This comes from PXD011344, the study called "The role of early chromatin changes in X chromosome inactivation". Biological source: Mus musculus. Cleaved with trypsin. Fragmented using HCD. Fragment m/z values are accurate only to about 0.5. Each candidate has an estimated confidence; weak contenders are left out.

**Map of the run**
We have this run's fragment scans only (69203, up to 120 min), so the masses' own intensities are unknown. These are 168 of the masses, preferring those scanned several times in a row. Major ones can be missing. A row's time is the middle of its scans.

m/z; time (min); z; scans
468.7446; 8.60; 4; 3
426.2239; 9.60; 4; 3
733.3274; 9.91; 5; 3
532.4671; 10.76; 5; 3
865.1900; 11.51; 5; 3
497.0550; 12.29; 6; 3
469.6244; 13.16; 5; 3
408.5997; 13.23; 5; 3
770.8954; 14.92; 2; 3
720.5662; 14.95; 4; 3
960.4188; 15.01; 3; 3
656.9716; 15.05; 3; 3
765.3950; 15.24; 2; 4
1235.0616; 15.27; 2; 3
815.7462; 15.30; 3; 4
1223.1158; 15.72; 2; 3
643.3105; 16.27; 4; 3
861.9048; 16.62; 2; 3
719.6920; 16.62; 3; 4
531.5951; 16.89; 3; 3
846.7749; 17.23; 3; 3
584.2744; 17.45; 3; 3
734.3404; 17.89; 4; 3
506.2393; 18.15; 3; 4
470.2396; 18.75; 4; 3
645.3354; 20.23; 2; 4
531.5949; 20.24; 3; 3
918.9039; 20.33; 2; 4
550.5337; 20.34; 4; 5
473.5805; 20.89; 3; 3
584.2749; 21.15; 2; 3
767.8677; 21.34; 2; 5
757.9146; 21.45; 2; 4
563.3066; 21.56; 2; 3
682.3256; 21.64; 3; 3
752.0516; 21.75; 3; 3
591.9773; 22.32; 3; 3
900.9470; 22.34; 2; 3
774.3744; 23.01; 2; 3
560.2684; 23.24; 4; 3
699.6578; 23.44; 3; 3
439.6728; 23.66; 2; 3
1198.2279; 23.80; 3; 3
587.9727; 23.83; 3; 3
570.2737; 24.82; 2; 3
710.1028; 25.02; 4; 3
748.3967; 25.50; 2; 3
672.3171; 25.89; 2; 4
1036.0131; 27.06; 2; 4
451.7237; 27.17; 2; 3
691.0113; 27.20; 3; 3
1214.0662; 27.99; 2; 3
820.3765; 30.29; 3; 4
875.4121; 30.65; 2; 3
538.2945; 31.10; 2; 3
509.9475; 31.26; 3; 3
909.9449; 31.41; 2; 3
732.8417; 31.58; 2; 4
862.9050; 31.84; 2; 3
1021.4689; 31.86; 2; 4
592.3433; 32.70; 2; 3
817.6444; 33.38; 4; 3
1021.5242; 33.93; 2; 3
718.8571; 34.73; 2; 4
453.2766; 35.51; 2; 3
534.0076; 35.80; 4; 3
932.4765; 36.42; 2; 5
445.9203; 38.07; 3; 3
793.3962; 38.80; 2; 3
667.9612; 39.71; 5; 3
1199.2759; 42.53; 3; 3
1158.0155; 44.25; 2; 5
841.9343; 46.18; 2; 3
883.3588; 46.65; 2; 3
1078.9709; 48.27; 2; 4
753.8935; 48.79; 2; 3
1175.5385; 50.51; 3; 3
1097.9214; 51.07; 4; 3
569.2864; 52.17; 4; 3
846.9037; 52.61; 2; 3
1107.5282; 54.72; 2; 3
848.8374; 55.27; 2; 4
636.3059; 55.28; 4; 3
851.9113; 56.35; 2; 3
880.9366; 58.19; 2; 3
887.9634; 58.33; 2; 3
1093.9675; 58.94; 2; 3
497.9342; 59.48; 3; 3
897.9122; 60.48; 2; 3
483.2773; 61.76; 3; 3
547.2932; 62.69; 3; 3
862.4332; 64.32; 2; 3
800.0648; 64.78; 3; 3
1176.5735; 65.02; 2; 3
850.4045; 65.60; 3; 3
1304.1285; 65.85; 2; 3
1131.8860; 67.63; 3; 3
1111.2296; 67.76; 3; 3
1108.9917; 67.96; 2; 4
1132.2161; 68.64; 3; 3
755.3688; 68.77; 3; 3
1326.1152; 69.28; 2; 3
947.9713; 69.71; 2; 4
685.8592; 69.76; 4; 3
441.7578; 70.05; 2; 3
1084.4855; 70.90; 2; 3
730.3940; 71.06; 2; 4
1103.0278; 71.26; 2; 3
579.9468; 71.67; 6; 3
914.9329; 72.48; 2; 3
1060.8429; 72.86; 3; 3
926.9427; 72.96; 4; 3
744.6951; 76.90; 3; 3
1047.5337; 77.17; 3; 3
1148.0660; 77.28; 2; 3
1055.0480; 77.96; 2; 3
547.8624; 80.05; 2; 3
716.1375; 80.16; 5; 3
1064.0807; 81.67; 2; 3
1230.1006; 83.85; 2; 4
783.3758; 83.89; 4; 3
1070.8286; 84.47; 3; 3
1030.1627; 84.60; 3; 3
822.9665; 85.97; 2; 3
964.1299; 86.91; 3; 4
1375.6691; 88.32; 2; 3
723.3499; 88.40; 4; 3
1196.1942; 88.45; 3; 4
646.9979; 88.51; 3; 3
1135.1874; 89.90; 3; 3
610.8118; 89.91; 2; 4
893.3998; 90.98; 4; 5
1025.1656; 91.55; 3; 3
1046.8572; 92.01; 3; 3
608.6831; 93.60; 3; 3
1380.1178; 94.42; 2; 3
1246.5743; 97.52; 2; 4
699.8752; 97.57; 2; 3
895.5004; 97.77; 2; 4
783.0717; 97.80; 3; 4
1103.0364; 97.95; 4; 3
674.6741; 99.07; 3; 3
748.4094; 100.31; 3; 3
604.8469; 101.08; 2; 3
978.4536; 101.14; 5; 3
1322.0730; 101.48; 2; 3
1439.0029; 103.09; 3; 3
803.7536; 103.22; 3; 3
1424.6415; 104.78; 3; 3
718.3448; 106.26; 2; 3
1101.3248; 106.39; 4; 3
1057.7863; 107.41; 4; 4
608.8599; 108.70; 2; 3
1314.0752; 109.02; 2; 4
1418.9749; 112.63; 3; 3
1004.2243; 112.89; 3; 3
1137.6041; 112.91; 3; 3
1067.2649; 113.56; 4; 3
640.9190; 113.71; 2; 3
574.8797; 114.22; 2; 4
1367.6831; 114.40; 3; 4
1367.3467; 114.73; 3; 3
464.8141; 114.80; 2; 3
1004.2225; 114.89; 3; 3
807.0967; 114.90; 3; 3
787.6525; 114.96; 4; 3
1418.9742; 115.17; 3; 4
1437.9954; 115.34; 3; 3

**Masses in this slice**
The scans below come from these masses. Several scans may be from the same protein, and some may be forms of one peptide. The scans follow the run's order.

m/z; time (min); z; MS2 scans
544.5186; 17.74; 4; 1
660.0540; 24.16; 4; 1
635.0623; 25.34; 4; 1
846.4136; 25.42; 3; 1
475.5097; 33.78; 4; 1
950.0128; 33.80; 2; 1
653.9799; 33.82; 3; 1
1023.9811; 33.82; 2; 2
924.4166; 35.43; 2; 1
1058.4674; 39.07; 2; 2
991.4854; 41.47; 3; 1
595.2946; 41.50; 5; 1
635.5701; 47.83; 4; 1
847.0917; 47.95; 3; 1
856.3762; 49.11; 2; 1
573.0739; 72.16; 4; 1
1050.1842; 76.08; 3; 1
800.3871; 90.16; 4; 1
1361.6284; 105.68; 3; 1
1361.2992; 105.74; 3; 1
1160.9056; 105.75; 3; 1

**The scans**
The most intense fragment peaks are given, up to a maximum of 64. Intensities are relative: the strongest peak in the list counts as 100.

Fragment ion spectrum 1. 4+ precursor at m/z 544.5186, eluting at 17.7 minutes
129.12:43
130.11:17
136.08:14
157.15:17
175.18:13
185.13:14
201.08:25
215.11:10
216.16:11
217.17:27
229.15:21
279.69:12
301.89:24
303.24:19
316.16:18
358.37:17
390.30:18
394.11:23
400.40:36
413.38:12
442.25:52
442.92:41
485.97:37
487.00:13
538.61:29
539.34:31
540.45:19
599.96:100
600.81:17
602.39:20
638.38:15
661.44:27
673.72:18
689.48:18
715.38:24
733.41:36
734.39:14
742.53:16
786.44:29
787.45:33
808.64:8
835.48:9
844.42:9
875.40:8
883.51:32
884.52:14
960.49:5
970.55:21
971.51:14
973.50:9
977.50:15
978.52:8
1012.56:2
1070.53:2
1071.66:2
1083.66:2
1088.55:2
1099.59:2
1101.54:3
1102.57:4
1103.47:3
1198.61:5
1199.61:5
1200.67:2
ID: SKGSQGTSPFPMSPPSPDSRK (99%)
Source protein: Liprin-beta-1 (Ppfibp1, Q8C8U0)
Ion assignments: 129.12 y1-H2O; 216.16 b2; 301.89 y5++; 303.24 y2; 390.30 y3; 400.40 y11+++; 442.25 y8++; 485.97 y9++; 599.96 y11++; 602.39 y5; 673.72 y12++; 689.48 y6; 715.38 b8-H2O; 733.41 b8; 734.39 b8 iso1; 786.44 y7; 787.45 b16++; 844.42 y16++; 883.51 y8; 884.52 y8 iso1; 960.49 b10-NH3; 970.55 y9; 971.51 y9 iso1; 977.50 b10; 978.52 b10 iso1; 1083.66 y10-H2O; 1101.54 y10; 1198.61 y11; 1199.61 y11 iso1

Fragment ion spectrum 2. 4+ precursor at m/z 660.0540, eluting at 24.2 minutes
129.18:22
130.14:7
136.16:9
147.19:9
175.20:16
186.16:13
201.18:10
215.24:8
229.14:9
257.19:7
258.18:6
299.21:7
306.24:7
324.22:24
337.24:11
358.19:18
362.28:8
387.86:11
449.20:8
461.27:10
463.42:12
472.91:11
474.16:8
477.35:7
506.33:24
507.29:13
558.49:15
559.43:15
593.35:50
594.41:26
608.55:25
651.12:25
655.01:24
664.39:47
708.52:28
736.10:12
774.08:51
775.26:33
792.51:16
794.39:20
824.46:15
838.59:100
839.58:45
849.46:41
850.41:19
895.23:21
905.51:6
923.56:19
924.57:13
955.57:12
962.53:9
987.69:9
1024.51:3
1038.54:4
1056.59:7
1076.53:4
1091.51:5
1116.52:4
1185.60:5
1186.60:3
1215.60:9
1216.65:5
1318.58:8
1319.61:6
ID: KKHEDGEEYVCPMELGQASGSSQK (99%)
Source protein: Liprin-beta-1 (Ppfibp1, Q8C8U0)
Ion assignments: 129.18 y1-H2O or b2++; 136.16 Imm-Y; 147.19 y1; 362.28 y3; 449.20 y4; 472.91 b12+++ or y10-H2O++; 477.35 b8++; 506.33 y5; 593.35 y6; 594.41 y6 iso1; 608.55 b10++; 664.39 y7; 708.52 b12++; 774.08 b13++; 792.51 y8; 794.39 y22+++; 824.46 b7; 838.59 b14++; 849.46 y9; 850.41 y9 iso1; 895.23 b15++; 923.56 b16++; 962.53 y10; 987.69 b17++; 1091.51 y11; 1116.52 b9; 1215.60 b10; 1216.65 b10 iso1; 1318.58 b11

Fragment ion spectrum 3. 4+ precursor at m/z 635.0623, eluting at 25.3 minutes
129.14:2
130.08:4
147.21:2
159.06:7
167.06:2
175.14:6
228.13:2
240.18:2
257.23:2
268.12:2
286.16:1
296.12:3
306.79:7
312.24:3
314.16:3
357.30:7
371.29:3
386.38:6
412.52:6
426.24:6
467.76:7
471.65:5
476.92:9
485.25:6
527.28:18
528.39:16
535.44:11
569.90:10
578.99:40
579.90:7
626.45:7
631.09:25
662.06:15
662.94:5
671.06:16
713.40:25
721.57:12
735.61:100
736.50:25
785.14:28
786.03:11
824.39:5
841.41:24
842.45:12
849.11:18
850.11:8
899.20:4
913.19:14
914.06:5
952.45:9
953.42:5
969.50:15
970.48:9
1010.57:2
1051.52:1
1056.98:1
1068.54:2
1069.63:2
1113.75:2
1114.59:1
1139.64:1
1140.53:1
ID: RRPSDENSITPSEVQQWTNHR (99%)
Source protein: Liprin-beta-1 (Ppfibp1, Q8C8U0)
Ion assignments: 129.14 a1; 159.06 Imm-W; 175.14 y1; 296.12 b2-NH3; 306.79 b5++; 312.24 y2; 357.30 y5++; 371.29 b6++; 426.24 y3; 471.65 b8++; 527.28 y4; 569.90 b10-H2O++; 578.99 b10++; 662.06 b12-H2O++; 671.06 b12++; 713.40 y5; 735.61 b13++; 785.14 b14++; 824.39 y6-NH3; 841.41 y6; 842.45 y6 iso1; 849.11 b15++; 899.20 y15++; 913.19 b16++; 952.45 y7-NH3; 953.42 y7-NH3 iso1; 969.50 y7; 970.48 y7 iso1; 1068.54 y8

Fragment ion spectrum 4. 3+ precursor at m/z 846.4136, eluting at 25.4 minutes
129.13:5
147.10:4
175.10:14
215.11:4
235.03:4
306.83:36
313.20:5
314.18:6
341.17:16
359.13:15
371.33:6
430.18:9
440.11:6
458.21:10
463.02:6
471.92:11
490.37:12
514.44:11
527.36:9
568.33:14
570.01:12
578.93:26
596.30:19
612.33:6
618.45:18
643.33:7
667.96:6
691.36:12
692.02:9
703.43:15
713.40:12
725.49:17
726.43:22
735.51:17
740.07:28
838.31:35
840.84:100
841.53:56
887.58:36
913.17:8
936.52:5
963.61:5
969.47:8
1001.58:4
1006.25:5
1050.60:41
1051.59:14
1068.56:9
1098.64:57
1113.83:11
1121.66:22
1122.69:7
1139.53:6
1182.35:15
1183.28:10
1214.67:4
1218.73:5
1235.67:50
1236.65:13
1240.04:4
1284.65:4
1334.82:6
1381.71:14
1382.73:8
The same neutral mass as scan 3, in a different charge state and at about the same time. The peaks in common include that scan's b13++, b16++, y1, y4, y5, y6, y7 and y8.
ID: RRPSDENSITPSEVQQWTNHR (99%)
Source protein: Liprin-beta-1 (Ppfibp1, Q8C8U0)
Ion assignments: 129.13 a1; 175.10 y1; 306.83 b5++; 313.20 b2; 371.33 b6++; 471.92 b8++; 527.36 y4; 570.01 b10-H2O++; 578.93 b10++; 612.33 b5; 618.45 b11-H2O++; 691.36 y11++; 713.40 y5; 726.43 b13-H2O++; 735.51 b13++; 838.31 b7-NH3; 840.84 precursor-H2O+++; 841.53 y6; 913.17 b16++; 963.61 y16++; 969.47 y7; 1006.25 b17++; 1050.60 y8-H2O; 1051.59 y8-H2O iso1; 1068.56 y8; 1113.83 b19++; 1139.53 b10-NH3; 1182.35 b20++ or y20-H2O++; 1235.67 b11-H2O; 1236.65 b11-H2O iso1; 1284.65 y10; 1381.71 y11; 1382.73 y11 iso1

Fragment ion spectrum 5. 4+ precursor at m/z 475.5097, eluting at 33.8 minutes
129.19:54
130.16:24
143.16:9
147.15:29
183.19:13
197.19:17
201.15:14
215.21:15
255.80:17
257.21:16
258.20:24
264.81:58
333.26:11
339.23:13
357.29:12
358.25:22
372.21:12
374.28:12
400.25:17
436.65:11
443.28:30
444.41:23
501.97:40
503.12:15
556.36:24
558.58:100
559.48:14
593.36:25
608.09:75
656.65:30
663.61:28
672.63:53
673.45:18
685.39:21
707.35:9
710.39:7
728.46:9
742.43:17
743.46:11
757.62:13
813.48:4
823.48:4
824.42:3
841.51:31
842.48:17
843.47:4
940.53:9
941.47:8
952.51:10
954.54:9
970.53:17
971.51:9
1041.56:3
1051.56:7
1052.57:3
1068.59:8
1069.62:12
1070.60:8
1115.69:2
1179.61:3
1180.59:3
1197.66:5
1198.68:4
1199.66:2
ID: AKGEGIEVLDRDIEVQK (99%)
Source protein: Liprin-beta-1 (Ppfibp1, Q8C8U0)
Ion assignments: 129.19 y1-H2O or b3++; 147.15 y1; 183.19 b2-NH3; 257.21 b3; 258.20 y2-NH3; 357.29 y3-NH3; 358.25 a4; 374.28 y3; 443.28 b5; 501.97 y8++; 556.36 b6; 558.58 y9++; 608.09 y10++; 663.61 y11-H2O++; 672.63 y11++; 685.39 b7; 757.62 y13++; 841.51 y15-H2O++; 1115.69 y9; 1197.66 y10-NH3; 1198.68 y10-NH3 iso1

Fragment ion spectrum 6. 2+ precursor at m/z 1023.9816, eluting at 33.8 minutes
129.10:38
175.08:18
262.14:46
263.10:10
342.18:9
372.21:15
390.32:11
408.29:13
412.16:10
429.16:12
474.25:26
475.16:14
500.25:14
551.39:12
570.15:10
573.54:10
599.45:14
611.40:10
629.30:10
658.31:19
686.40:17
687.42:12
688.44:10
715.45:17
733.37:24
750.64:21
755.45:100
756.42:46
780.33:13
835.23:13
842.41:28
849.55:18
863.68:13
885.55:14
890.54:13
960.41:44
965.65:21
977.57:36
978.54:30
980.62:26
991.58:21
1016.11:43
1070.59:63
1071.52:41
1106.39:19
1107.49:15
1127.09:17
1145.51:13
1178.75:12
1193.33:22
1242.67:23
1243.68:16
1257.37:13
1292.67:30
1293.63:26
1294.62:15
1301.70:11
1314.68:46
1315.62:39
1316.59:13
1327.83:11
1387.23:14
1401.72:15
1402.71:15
Compared with scan 1, the neutral mass is about 128.10 Da lighter. Recurring here: scan 1's b8 and b10. Moved by the same mass: scan 1's y2 to 175.08 (y1 here), y3 to 262.14 (y2 here), y5 to 474.25 (y4 here), y7 to 658.31 (y6 here), y8 to 755.45 (y7 here).
ID: SKGSQGTSPFPMSPPSPDSR (99%)
Source protein: Liprin-beta-1 (Ppfibp1, Q8C8U0)
Ion assignments: 175.08 y1; 262.14 y2; 342.18 b4-H2O; 474.25 y4; 629.30 b7-NH3; 658.31 y6; 715.45 b8-H2O; 733.37 b8; 755.45 y7; 756.42 y7 iso1; 780.33 y15++; 842.41 y8; 977.57 b10; 980.62 y19++; 1070.59 y10; 1071.52 y10 iso1; 1292.67 b13; 1293.63 b13 iso1; 1314.68 y12; 1315.62 y12 iso1; 1401.72 y13; 1402.71 y13 iso1

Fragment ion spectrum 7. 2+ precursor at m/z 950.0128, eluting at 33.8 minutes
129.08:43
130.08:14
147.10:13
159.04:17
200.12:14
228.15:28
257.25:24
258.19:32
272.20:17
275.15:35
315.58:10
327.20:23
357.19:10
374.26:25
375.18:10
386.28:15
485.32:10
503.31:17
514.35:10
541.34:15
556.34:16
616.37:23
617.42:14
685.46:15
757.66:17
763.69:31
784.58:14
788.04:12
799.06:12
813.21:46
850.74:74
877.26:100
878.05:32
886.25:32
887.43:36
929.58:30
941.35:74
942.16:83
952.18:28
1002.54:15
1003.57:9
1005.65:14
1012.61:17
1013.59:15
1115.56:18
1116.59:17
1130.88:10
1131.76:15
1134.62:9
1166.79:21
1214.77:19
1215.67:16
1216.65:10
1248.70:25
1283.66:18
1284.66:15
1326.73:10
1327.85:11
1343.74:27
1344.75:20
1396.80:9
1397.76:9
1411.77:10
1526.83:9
Same neutral mass as scan 5, at another charge and at about the same time. Recurring here: scan 5's b3, b6, b7, y1, y3, y9 and y13++.
ID: AKGEGIEVLDRDIEVQK (99%)
Source protein: Liprin-beta-1 (Ppfibp1, Q8C8U0)
Ion assignments: 129.08 y1-H2O; 147.10 y1; 200.12 b2; 257.25 b3; 258.19 y2-NH3; 275.15 y2; 357.19 y3-NH3; 374.26 y3; 386.28 b4; 485.32 y4-H2O; 503.31 y4; 556.34 b6; 616.37 y5; 685.46 b7; 757.66 y13++; 763.69 b14++; 784.58 b8; 813.21 b15++ or y14-H2O++; 850.74 y15++; 877.26 b16++; 887.43 y7; 941.35 precursor-H2O++; 1002.54 y8; 1003.57 y8 iso1; 1012.61 b10; 1115.56 y9; 1214.77 y10; 1215.67 y10 iso1; 1283.66 b12; 1284.66 b12 iso1; 1326.73 y11-NH3; 1343.74 y11; 1344.75 y11 iso1; 1396.80 b13; 1397.76 b13 iso1

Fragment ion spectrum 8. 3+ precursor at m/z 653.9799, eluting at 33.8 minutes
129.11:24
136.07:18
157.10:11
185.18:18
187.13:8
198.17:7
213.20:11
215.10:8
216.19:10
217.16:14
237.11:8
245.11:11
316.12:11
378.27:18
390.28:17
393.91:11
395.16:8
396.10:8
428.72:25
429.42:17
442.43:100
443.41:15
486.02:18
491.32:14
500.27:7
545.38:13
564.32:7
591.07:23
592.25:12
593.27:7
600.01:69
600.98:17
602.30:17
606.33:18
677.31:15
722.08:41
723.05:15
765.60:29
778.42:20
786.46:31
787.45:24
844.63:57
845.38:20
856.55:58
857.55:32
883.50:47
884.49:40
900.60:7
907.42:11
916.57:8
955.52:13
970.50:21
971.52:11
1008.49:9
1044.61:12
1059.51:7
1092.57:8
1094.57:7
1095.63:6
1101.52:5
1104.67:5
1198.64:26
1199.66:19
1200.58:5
Relative to scan 1, the neutral mass is about 215.13 Da lighter. Recurring here: scan 1's y8, y8++, y9, y9++, y10, y11, y11++ and y16++.
ID: GSQGTSPFPMSPPSPDSRK (99%)
Source protein: Liprin-beta-1 (Ppfibp1, Q8C8U0)
Ion assignments: 129.11 y1-H2O; 245.11 a3; 390.28 y3; 393.91 y7++; 442.43 y8++; 486.02 y9++; 500.27 b6-H2O; 600.01 y11++; 602.30 y5; 606.33 y17+++; 722.08 y13++; 765.60 y14++; 786.46 y7; 844.63 y16++; 883.50 y8; 907.42 b18++; 970.50 y9; 971.52 y9 iso1; 1059.51 b11-H2O; 1101.52 y10; 1198.64 y11; 1199.66 y11 iso1

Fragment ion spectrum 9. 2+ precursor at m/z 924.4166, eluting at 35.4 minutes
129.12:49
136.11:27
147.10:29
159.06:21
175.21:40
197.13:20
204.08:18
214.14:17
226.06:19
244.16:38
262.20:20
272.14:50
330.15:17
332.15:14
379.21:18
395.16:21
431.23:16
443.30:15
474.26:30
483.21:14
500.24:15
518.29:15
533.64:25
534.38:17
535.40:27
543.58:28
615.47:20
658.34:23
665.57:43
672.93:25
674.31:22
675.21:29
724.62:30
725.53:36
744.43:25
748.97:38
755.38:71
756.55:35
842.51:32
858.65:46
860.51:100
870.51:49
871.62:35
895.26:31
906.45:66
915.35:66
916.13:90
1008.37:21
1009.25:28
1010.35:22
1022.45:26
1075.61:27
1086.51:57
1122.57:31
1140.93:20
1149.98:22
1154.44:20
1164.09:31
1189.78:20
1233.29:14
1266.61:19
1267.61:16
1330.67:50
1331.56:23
Against scan 6, this peptide measures about 199.13 Da lighter. The peaks in common include scan 6's y1, y2, y4, y6, y7 and y8.
ID: GSQGTSPFPM[Oxidation]SPPSPDSR (99%)
Source protein: Liprin-beta-1 (Ppfibp1, Q8C8U0)
Ion assignments: 175.21 y1; 244.16 y2-H2O; 262.20 y2; 330.15 b4; 431.23 b5; 474.26 y4; 500.24 b6-H2O; 518.29 b6; 658.34 y6; 744.43 b8-H2O; 755.38 y7; 756.55 y7 iso1; 842.51 y8; 915.35 precursor-H2O++; 1086.51 y10; 1330.67 y12; 1331.56 y12 iso1

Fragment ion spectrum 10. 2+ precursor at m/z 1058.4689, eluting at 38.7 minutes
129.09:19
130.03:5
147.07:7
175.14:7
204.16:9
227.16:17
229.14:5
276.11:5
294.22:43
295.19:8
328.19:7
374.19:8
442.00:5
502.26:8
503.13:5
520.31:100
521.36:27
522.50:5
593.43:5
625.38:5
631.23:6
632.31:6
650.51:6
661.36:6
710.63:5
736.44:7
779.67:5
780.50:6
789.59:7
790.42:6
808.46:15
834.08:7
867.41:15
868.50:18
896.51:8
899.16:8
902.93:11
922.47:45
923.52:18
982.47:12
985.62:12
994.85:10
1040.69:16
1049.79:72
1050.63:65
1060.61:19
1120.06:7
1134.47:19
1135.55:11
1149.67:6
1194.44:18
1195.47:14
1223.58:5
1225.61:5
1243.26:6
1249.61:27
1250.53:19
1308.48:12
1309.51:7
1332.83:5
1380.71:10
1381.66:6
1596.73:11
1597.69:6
ID: RSQSTTFNPDDMSEPEFK (99%)
Source protein: Liprin-beta-1 (Ppfibp1, Q8C8U0)
Ion assignments: 129.09 y1-H2O or a1; 147.07 y1; 227.16 b2-NH3; 276.11 y2-H2O; 294.22 y2; 502.26 y4-H2O; 520.31 y4; 521.36 y4 iso1; 625.38 b11++; 661.36 b6; 736.44 y6; 780.50 a7; 808.46 b7; 867.41 y7; 902.93 b16-H2O++; 922.47 b8; 923.52 b8 iso1; 982.47 y8; 985.62 b17++; 1049.79 precursor-H2O++; 1134.47 b10; 1135.55 b10 iso1; 1194.44 y10; 1195.47 y10 iso1; 1249.61 b11; 1250.53 b11 iso1; 1308.48 y11; 1309.51 y11 iso1; 1380.71 b12; 1381.66 b12 iso1; 1596.73 b14; 1597.69 b14 iso1

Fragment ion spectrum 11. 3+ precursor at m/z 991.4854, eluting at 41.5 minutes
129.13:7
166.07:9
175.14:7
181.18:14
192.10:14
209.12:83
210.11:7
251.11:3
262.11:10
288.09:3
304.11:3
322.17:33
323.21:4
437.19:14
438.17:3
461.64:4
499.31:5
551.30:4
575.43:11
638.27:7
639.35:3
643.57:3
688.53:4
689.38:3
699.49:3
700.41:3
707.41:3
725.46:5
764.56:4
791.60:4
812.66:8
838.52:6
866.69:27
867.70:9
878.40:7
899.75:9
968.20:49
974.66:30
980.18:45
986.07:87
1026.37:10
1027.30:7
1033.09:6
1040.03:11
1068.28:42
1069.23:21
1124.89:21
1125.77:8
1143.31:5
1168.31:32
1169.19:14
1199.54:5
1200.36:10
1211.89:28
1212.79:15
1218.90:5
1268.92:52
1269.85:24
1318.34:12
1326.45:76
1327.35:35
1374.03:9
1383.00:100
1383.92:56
ID: AHLDNSSLGMSQPRPSPGAFPHLPSESR (99%)
Source protein: Rho GTPase-activating protein 23 (Arhgap23, Q69ZH9)
Ion assignments: 175.14 y1; 181.18 a2; 192.10 b2-NH3; 209.12 b2; 262.11 y2; 288.09 y5++; 304.11 b3-H2O; 322.17 b3; 437.19 b4; 438.17 b4 iso1; 461.64 y8++; 551.30 b5; 575.43 y5; 638.27 b6; 639.35 b6 iso1; 838.52 b8; 866.69 y16++; 878.40 b9-NH3; 968.20 y27+++; 1026.37 b10; 1027.30 b10 iso1; 1068.28 y20++; 1124.89 y21++; 1143.31 b22++; 1168.31 y22++; 1199.54 b23++; 1211.89 y23++; 1268.92 y24++; 1326.45 y25++; 1383.00 y26++

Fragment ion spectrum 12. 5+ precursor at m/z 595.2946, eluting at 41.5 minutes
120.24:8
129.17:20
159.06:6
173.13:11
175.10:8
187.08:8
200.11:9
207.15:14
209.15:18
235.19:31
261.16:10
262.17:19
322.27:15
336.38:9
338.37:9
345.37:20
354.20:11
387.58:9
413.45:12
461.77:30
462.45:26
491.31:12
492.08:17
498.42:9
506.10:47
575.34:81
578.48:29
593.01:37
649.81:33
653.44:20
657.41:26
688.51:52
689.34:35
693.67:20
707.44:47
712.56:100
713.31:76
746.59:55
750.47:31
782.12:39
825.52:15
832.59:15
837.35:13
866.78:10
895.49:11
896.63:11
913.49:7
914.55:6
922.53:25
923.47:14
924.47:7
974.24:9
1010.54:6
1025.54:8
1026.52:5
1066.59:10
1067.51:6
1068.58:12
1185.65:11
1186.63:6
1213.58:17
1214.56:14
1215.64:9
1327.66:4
The same neutral mass as scan 11, at another charge and at about the same time. The peaks in common include that scan's b2, b3, y1, y2, y5, y8++ and y16++.
ID: AHLDNSSLGMSQPRPSPGAFPHLPSESR (99%)
Source protein: Rho GTPase-activating protein 23 (Arhgap23, Q69ZH9)
Ion assignments: 120.24 Imm-F; 175.10 y1; 209.15 b2; 262.17 y2; 322.27 b3; 413.45 y7++; 461.77 y8++; 575.34 y5; 593.01 b17+++; 649.81 y18+++; 688.51 y6; 693.67 y19+++; 707.44 b7-H2O; 712.56 y20+++; 750.47 y21+++; 825.52 y7; 832.59 b24+++; 866.78 y16++; 895.49 b9; 922.53 y8; 923.47 y8 iso1; 974.24 y18++; 1213.58 a12

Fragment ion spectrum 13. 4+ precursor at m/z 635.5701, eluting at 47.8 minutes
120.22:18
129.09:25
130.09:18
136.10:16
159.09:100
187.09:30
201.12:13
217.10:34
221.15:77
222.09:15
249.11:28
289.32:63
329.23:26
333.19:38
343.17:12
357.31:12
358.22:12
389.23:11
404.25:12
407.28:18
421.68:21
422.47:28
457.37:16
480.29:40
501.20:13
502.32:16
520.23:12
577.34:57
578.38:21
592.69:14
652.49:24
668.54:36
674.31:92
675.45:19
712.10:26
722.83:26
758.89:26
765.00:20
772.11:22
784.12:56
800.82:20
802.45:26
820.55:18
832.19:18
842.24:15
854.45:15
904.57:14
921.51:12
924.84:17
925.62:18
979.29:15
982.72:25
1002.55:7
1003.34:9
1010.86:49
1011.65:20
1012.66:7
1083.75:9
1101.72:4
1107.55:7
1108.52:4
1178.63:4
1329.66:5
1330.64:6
ID: TFGTLPPKVPGHEASVDDNPFGTR (99%)
Source protein: Liprin-beta-1 (Ppfibp1, Q8C8U0)
Ion assignments: 120.22 Imm-F; 221.15 a2; 249.11 b2; 289.32 y5++; 333.19 y3; 389.23 b4-H2O; 407.28 b4; 421.68 b8++; 480.29 y4; 502.32 b5-H2O; 520.23 b5; 577.34 y5; 578.38 y5 iso1; 674.31 y19+++; 712.10 y20+++; 722.83 y13++; 904.57 y17-H2O++ or y8-NH3; 921.51 y8; 924.84 b18++; 1002.55 y9-H2O; 1010.86 y19++; 1107.55 y10; 1108.52 y10 iso1; 1178.63 y11

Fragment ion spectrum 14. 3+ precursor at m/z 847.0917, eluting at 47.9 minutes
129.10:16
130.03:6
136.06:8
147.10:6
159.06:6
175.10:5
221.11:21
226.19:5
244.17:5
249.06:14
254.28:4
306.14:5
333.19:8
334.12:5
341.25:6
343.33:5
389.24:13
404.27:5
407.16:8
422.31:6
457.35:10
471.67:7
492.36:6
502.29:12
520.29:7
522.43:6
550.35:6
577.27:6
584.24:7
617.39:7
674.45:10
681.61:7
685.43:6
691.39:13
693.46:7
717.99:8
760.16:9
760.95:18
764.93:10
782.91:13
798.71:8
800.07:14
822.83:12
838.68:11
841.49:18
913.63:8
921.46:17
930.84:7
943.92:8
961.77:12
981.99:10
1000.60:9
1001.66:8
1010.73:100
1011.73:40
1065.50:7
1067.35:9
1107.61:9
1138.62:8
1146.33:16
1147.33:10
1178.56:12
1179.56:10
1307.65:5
The same neutral mass as scan 13, in a different charge state and at about the same time. Shared peaks include scan 13's b4, b5, y3, y5, y8, y10, y11 and y19++.
ID: TFGTLPPKVPGHEASVDDNPFGTR (99%)
Source protein: Liprin-beta-1 (Ppfibp1, Q8C8U0)
Ion assignments: 175.10 y1; 221.11 a2; 249.06 b2; 306.14 b3; 333.19 y3; 389.24 b4-H2O; 407.16 b4; 492.36 a5; 502.29 b5-H2O; 520.29 b5; 577.27 y5; 617.39 b6; 674.45 y6-NH3 or y19+++; 691.39 y6; 800.07 y15++; 841.49 precursor-H2O+++; 913.63 y17++; 921.46 y8; 981.99 b19++; 1010.73 y19++; 1067.35 y20++; 1107.61 y10; 1146.33 y22++; 1178.56 y11; 1179.56 y11 iso1; 1307.65 y12

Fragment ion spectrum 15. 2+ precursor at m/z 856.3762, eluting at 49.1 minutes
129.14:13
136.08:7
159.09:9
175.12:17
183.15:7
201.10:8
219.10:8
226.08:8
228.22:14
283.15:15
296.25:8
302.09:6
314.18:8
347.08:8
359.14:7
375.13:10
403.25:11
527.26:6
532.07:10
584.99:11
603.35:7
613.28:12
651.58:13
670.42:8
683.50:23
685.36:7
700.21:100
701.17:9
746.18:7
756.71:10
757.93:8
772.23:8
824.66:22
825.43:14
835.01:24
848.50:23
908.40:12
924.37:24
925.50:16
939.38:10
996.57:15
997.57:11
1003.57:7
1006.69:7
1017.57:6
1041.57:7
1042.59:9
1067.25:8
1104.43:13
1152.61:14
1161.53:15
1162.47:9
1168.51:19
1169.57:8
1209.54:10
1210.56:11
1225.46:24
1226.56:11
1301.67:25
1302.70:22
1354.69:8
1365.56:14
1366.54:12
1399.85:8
ID: unknown

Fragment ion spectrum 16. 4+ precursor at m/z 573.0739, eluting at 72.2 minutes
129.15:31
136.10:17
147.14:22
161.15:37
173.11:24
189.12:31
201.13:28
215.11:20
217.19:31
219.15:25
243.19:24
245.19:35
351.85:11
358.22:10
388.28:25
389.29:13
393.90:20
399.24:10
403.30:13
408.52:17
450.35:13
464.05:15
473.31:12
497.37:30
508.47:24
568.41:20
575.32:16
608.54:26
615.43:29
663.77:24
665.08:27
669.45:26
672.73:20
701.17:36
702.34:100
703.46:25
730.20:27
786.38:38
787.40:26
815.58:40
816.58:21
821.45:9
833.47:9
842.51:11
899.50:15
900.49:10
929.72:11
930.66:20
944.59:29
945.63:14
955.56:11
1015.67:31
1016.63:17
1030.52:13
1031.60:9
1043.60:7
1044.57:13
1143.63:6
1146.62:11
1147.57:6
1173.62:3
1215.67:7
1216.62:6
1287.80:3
ID: TSLETQKLELMAEISNLKLK (99%)
Source protein: Liprin-beta-1 (Ppfibp1, Q8C8U0)
Ion assignments: 129.15 y1-H2O; 147.14 y1; 161.15 a2; 189.12 b2; 243.19 y2-NH3; 351.85 y6++; 388.28 y3; 408.52 y7++; 508.47 y9++; 615.43 y5; 701.17 y18+++; 702.34 y6; 703.46 y6 iso1; 730.20 y19+++; 815.58 y7; 816.58 y7 iso1; 944.59 y8; 945.63 y8 iso1; 1015.67 y9; 1016.63 y9 iso1; 1030.52 b9; 1031.60 b9 iso1; 1143.63 b10; 1146.62 y10; 1147.57 y10 iso1

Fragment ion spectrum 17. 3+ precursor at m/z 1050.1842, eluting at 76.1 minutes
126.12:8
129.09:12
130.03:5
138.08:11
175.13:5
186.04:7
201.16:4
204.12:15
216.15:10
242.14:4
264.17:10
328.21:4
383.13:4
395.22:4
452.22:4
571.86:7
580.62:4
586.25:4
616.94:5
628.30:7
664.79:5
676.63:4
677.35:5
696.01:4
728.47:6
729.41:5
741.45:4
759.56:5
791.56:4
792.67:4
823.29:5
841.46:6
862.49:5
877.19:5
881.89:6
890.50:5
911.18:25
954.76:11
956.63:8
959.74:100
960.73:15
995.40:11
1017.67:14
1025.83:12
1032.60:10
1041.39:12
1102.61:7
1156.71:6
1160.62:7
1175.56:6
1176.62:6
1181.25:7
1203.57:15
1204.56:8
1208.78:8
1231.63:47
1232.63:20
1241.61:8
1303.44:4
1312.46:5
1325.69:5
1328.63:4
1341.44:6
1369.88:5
ID: TSACPSRDLTQAPPPSGLQGLDDIGYIGYR (90%)
Source protein: Rho GTPase-activating protein 23 (Arhgap23, Q69ZH9)
Ion assignments: 175.13 y1; 242.14 b3-H2O; 395.22 y3; 728.47 y6; 841.46 y7; 890.50 b18++; 911.18 y17++; 954.76 b19++; 956.63 y8; 959.74 y18++; 995.40 y19++; 1032.60 b10; 1160.62 b11; 1203.57 a12; 1231.63 b12; 1232.63 b12 iso1; 1241.61 y11; 1328.63 b13; 1369.88 y12

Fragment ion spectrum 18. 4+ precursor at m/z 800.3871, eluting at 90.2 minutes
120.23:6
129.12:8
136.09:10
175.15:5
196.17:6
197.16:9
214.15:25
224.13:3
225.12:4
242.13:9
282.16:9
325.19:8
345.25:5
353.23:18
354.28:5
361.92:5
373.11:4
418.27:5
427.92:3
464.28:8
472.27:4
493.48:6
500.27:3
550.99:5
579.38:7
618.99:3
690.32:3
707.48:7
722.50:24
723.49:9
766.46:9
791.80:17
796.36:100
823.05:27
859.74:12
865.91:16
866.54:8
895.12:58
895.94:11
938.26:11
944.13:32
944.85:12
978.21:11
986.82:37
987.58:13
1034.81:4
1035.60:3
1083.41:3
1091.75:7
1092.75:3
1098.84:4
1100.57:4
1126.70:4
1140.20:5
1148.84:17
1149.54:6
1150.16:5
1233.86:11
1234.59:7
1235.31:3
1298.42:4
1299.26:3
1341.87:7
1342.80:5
ID: QIGAFSEGINNLTHMLKEDDMFKDFAAR (99%)
Source protein: Liprin-beta-1 (Ppfibp1, Q8C8U0)
Ion assignments: 120.23 Imm-F; 175.15 y1; 214.15 a2; 224.13 b2-H2O; 225.12 b2-NH3; 242.13 b2; 282.16 b3-NH3; 353.23 b4-NH3; 427.92 y7++; 464.28 y4; 493.48 y8++; 500.27 b5-NH3; 550.99 y9++; 579.38 y5; 707.48 y6; 766.46 y19+++; 823.05 y21+++; 865.91 y22+++; 895.12 y23+++; 944.13 y24+++; 978.21 y16++; 986.82 y26+++; 1034.81 y17++; 1091.75 y18++; 1100.57 y9; 1148.84 y19++; 1233.86 y21++; 1298.42 y22++; 1341.87 y23++

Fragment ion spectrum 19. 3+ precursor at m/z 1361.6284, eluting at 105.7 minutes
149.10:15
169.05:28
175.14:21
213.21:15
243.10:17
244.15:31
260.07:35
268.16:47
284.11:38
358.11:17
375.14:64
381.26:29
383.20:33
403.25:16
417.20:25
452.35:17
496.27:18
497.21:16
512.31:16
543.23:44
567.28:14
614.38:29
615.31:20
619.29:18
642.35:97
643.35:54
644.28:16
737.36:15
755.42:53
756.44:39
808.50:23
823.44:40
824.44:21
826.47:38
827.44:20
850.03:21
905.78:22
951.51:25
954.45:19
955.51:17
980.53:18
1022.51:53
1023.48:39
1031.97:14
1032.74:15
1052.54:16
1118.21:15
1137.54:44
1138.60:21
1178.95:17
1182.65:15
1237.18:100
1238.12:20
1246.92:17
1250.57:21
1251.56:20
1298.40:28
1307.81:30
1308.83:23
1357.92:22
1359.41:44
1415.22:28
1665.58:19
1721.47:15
ID: MQDPAVLAQGQDSECEGLFHSSSISTLLDAQGFSDLER selected as M+1 (55%) / MQDPAVLAQGQ[Deamidated]DSECEGLFHSSSISTLLDAQGFSDLER (10%) / MQDPAVLAQ[Deamidated]GQDSECEGLFHSSSISTLLDAQGFSDLER (10%)
Source protein: Liprin-beta-1 (Ppfibp1, Q8C8U0), if the peptide is right
Ion assignments (best match): 175.14 y1; 243.10 b2-NH3; 260.07 b2; 358.11 b3-NH3; 375.14 b3; 417.20 y3; 543.23 b5; 619.29 y5; 642.35 b6; 737.36 b7-H2O; 755.42 b7; 808.50 b8-H2O; 823.44 y7; 824.44 y7 iso1; 826.47 b8; 827.44 b8 iso1; 951.51 y8; 954.45 b9; 1022.51 y9; 1023.48 y9 iso1; 1031.97 y19++; 1137.54 y10; 1138.60 y10 iso1; 1250.57 y11; 1251.56 y11 iso1

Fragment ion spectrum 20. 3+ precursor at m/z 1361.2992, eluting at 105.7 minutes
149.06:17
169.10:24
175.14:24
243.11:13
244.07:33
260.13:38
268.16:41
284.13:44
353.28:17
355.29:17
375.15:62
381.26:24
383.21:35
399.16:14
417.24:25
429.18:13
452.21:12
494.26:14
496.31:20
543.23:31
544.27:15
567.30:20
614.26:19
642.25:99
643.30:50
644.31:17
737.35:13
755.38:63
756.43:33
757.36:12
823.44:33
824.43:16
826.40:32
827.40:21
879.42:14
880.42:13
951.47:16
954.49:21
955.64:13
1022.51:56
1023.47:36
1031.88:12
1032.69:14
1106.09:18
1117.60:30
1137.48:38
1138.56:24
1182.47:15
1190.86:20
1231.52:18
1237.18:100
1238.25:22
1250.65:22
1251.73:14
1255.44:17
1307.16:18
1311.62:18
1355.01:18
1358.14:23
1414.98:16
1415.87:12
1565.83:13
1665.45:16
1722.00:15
ID: MQDPAVLAQGQDSECEGLFHSSSISTLLDAQGFSDLER (99%)
Source protein: Liprin-beta-1 (Ppfibp1, Q8C8U0)
Ion assignments: 175.14 y1; 243.11 b2-NH3; 260.13 b2; 375.15 b3; 399.16 y3-H2O; 417.24 y3; 543.23 b5; 544.27 b5 iso1; 614.26 a6; 642.25 b6; 643.30 b6 iso1; 737.35 b7-H2O; 755.38 b7; 756.43 b7 iso1; 823.44 y7; 824.43 y7 iso1; 826.40 b8; 827.40 b8 iso1; 951.47 y8; 954.49 b9; 955.64 b9 iso1; 1022.51 y9; 1023.47 y9 iso1; 1031.88 y19++; 1137.48 y10; 1138.56 y10 iso1; 1190.86 y22++; 1250.65 y11; 1251.73 y11 iso1; 1255.44 y23++; 1414.98 y26++

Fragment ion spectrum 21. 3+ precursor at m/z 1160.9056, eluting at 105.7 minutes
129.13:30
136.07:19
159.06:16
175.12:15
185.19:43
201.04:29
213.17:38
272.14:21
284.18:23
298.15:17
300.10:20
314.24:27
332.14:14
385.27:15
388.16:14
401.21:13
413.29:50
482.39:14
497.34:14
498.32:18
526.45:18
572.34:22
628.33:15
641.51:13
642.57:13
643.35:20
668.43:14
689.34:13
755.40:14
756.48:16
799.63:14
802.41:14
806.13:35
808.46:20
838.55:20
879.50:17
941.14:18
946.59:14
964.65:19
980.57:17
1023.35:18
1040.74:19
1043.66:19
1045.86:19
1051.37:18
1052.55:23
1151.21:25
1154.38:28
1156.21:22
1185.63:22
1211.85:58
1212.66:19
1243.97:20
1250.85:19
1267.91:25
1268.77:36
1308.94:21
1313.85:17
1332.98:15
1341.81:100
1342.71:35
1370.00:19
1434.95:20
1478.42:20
ID: LVAEISSVFLDCLYTTDPVTQGNQMNGSPKPR (99%)
Source protein: Sphingosine-1-phosphate lyase 1 (Sgpl1, Q8R0X7)
Ion assignments: 136.07 Imm-Y; 175.12 y1; 185.19 a2; 213.17 b2; 272.14 y2; 284.18 b3; 385.27 a4; 413.29 b4; 497.34 y4; 498.32 a5; 526.45 b5; 641.51 y6; 643.35 y18+++; 755.40 y7; 806.13 y15++; 946.59 b9; 964.65 y18++; 1045.86 y19++; 1154.38 y21++; 1185.63 y11; 1211.85 y22++; 1341.81 y24++; 1434.95 y26++; 1478.42 y27++

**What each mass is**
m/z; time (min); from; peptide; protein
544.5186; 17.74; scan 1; SKGSQGTSPFPMSPPSPDSRK; Ppfibp1
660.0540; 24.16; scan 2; KKHEDGEEYVCPMELGQASGSSQK; Ppfibp1
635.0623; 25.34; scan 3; RRPSDENSITPSEVQQWTNHR; Ppfibp1
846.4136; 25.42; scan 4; RRPSDENSITPSEVQQWTNHR; Ppfibp1
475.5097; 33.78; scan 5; AKGEGIEVLDRDIEVQK; Ppfibp1
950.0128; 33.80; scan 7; AKGEGIEVLDRDIEVQK; Ppfibp1
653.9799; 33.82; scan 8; GSQGTSPFPMSPPSPDSRK; Ppfibp1
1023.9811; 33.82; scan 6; SKGSQGTSPFPMSPPSPDSR; Ppfibp1
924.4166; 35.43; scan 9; GSQGTSPFPM[Oxidation]SPPSPDSR; Ppfibp1
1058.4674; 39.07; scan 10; RSQSTTFNPDDMSEPEFK; Ppfibp1
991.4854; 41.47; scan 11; AHLDNSSLGMSQPRPSPGAFPHLPSESR; Arhgap23
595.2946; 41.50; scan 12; AHLDNSSLGMSQPRPSPGAFPHLPSESR; Arhgap23
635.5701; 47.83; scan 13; TFGTLPPKVPGHEASVDDNPFGTR; Ppfibp1
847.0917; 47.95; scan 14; TFGTLPPKVPGHEASVDDNPFGTR; Ppfibp1
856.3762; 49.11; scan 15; unassigned; -
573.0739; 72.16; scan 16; TSLETQKLELMAEISNLKLK; Ppfibp1
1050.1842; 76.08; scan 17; TSACPSRDLTQAPPPSGLQGLDDIGYIGYR; Arhgap23
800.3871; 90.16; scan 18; QIGAFSEGINNLTHMLKEDDMFKDFAAR; Ppfibp1
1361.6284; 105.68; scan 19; MQDPAVLAQGQDSECEGLFHSSSISTLLDAQGFSDLER selected as M+1 (uncertain); Ppfibp1, if the peptide is right
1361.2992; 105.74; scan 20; MQDPAVLAQGQDSECEGLFHSSSISTLLDAQGFSDLER; Ppfibp1
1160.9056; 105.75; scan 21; LVAEISSVFLDCLYTTDPVTQGNQMNGSPKPR; Sgpl1

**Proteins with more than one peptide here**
- Scans 1, 2, 3, 4, 5, 6, 7, 8, 9, 10, 13, 14, 16, 18 and 20: 12 peptides of Liprin-beta-1 (Ppfibp1, Q8C8U0). These scans cover residues 163-182, 260-276, 308-345, 456-479, 523-543, 557-574, 750-770, 875-898 and 929-956 of its 969 residues. Scan 19 may belong here too.
- Scans 11, 12 and 17: 2 peptides of Rho GTPase-activating protein 23 (Arhgap23, Q69ZH9). These scans cover residues 238-265 and 389-418 of its 1483 residues.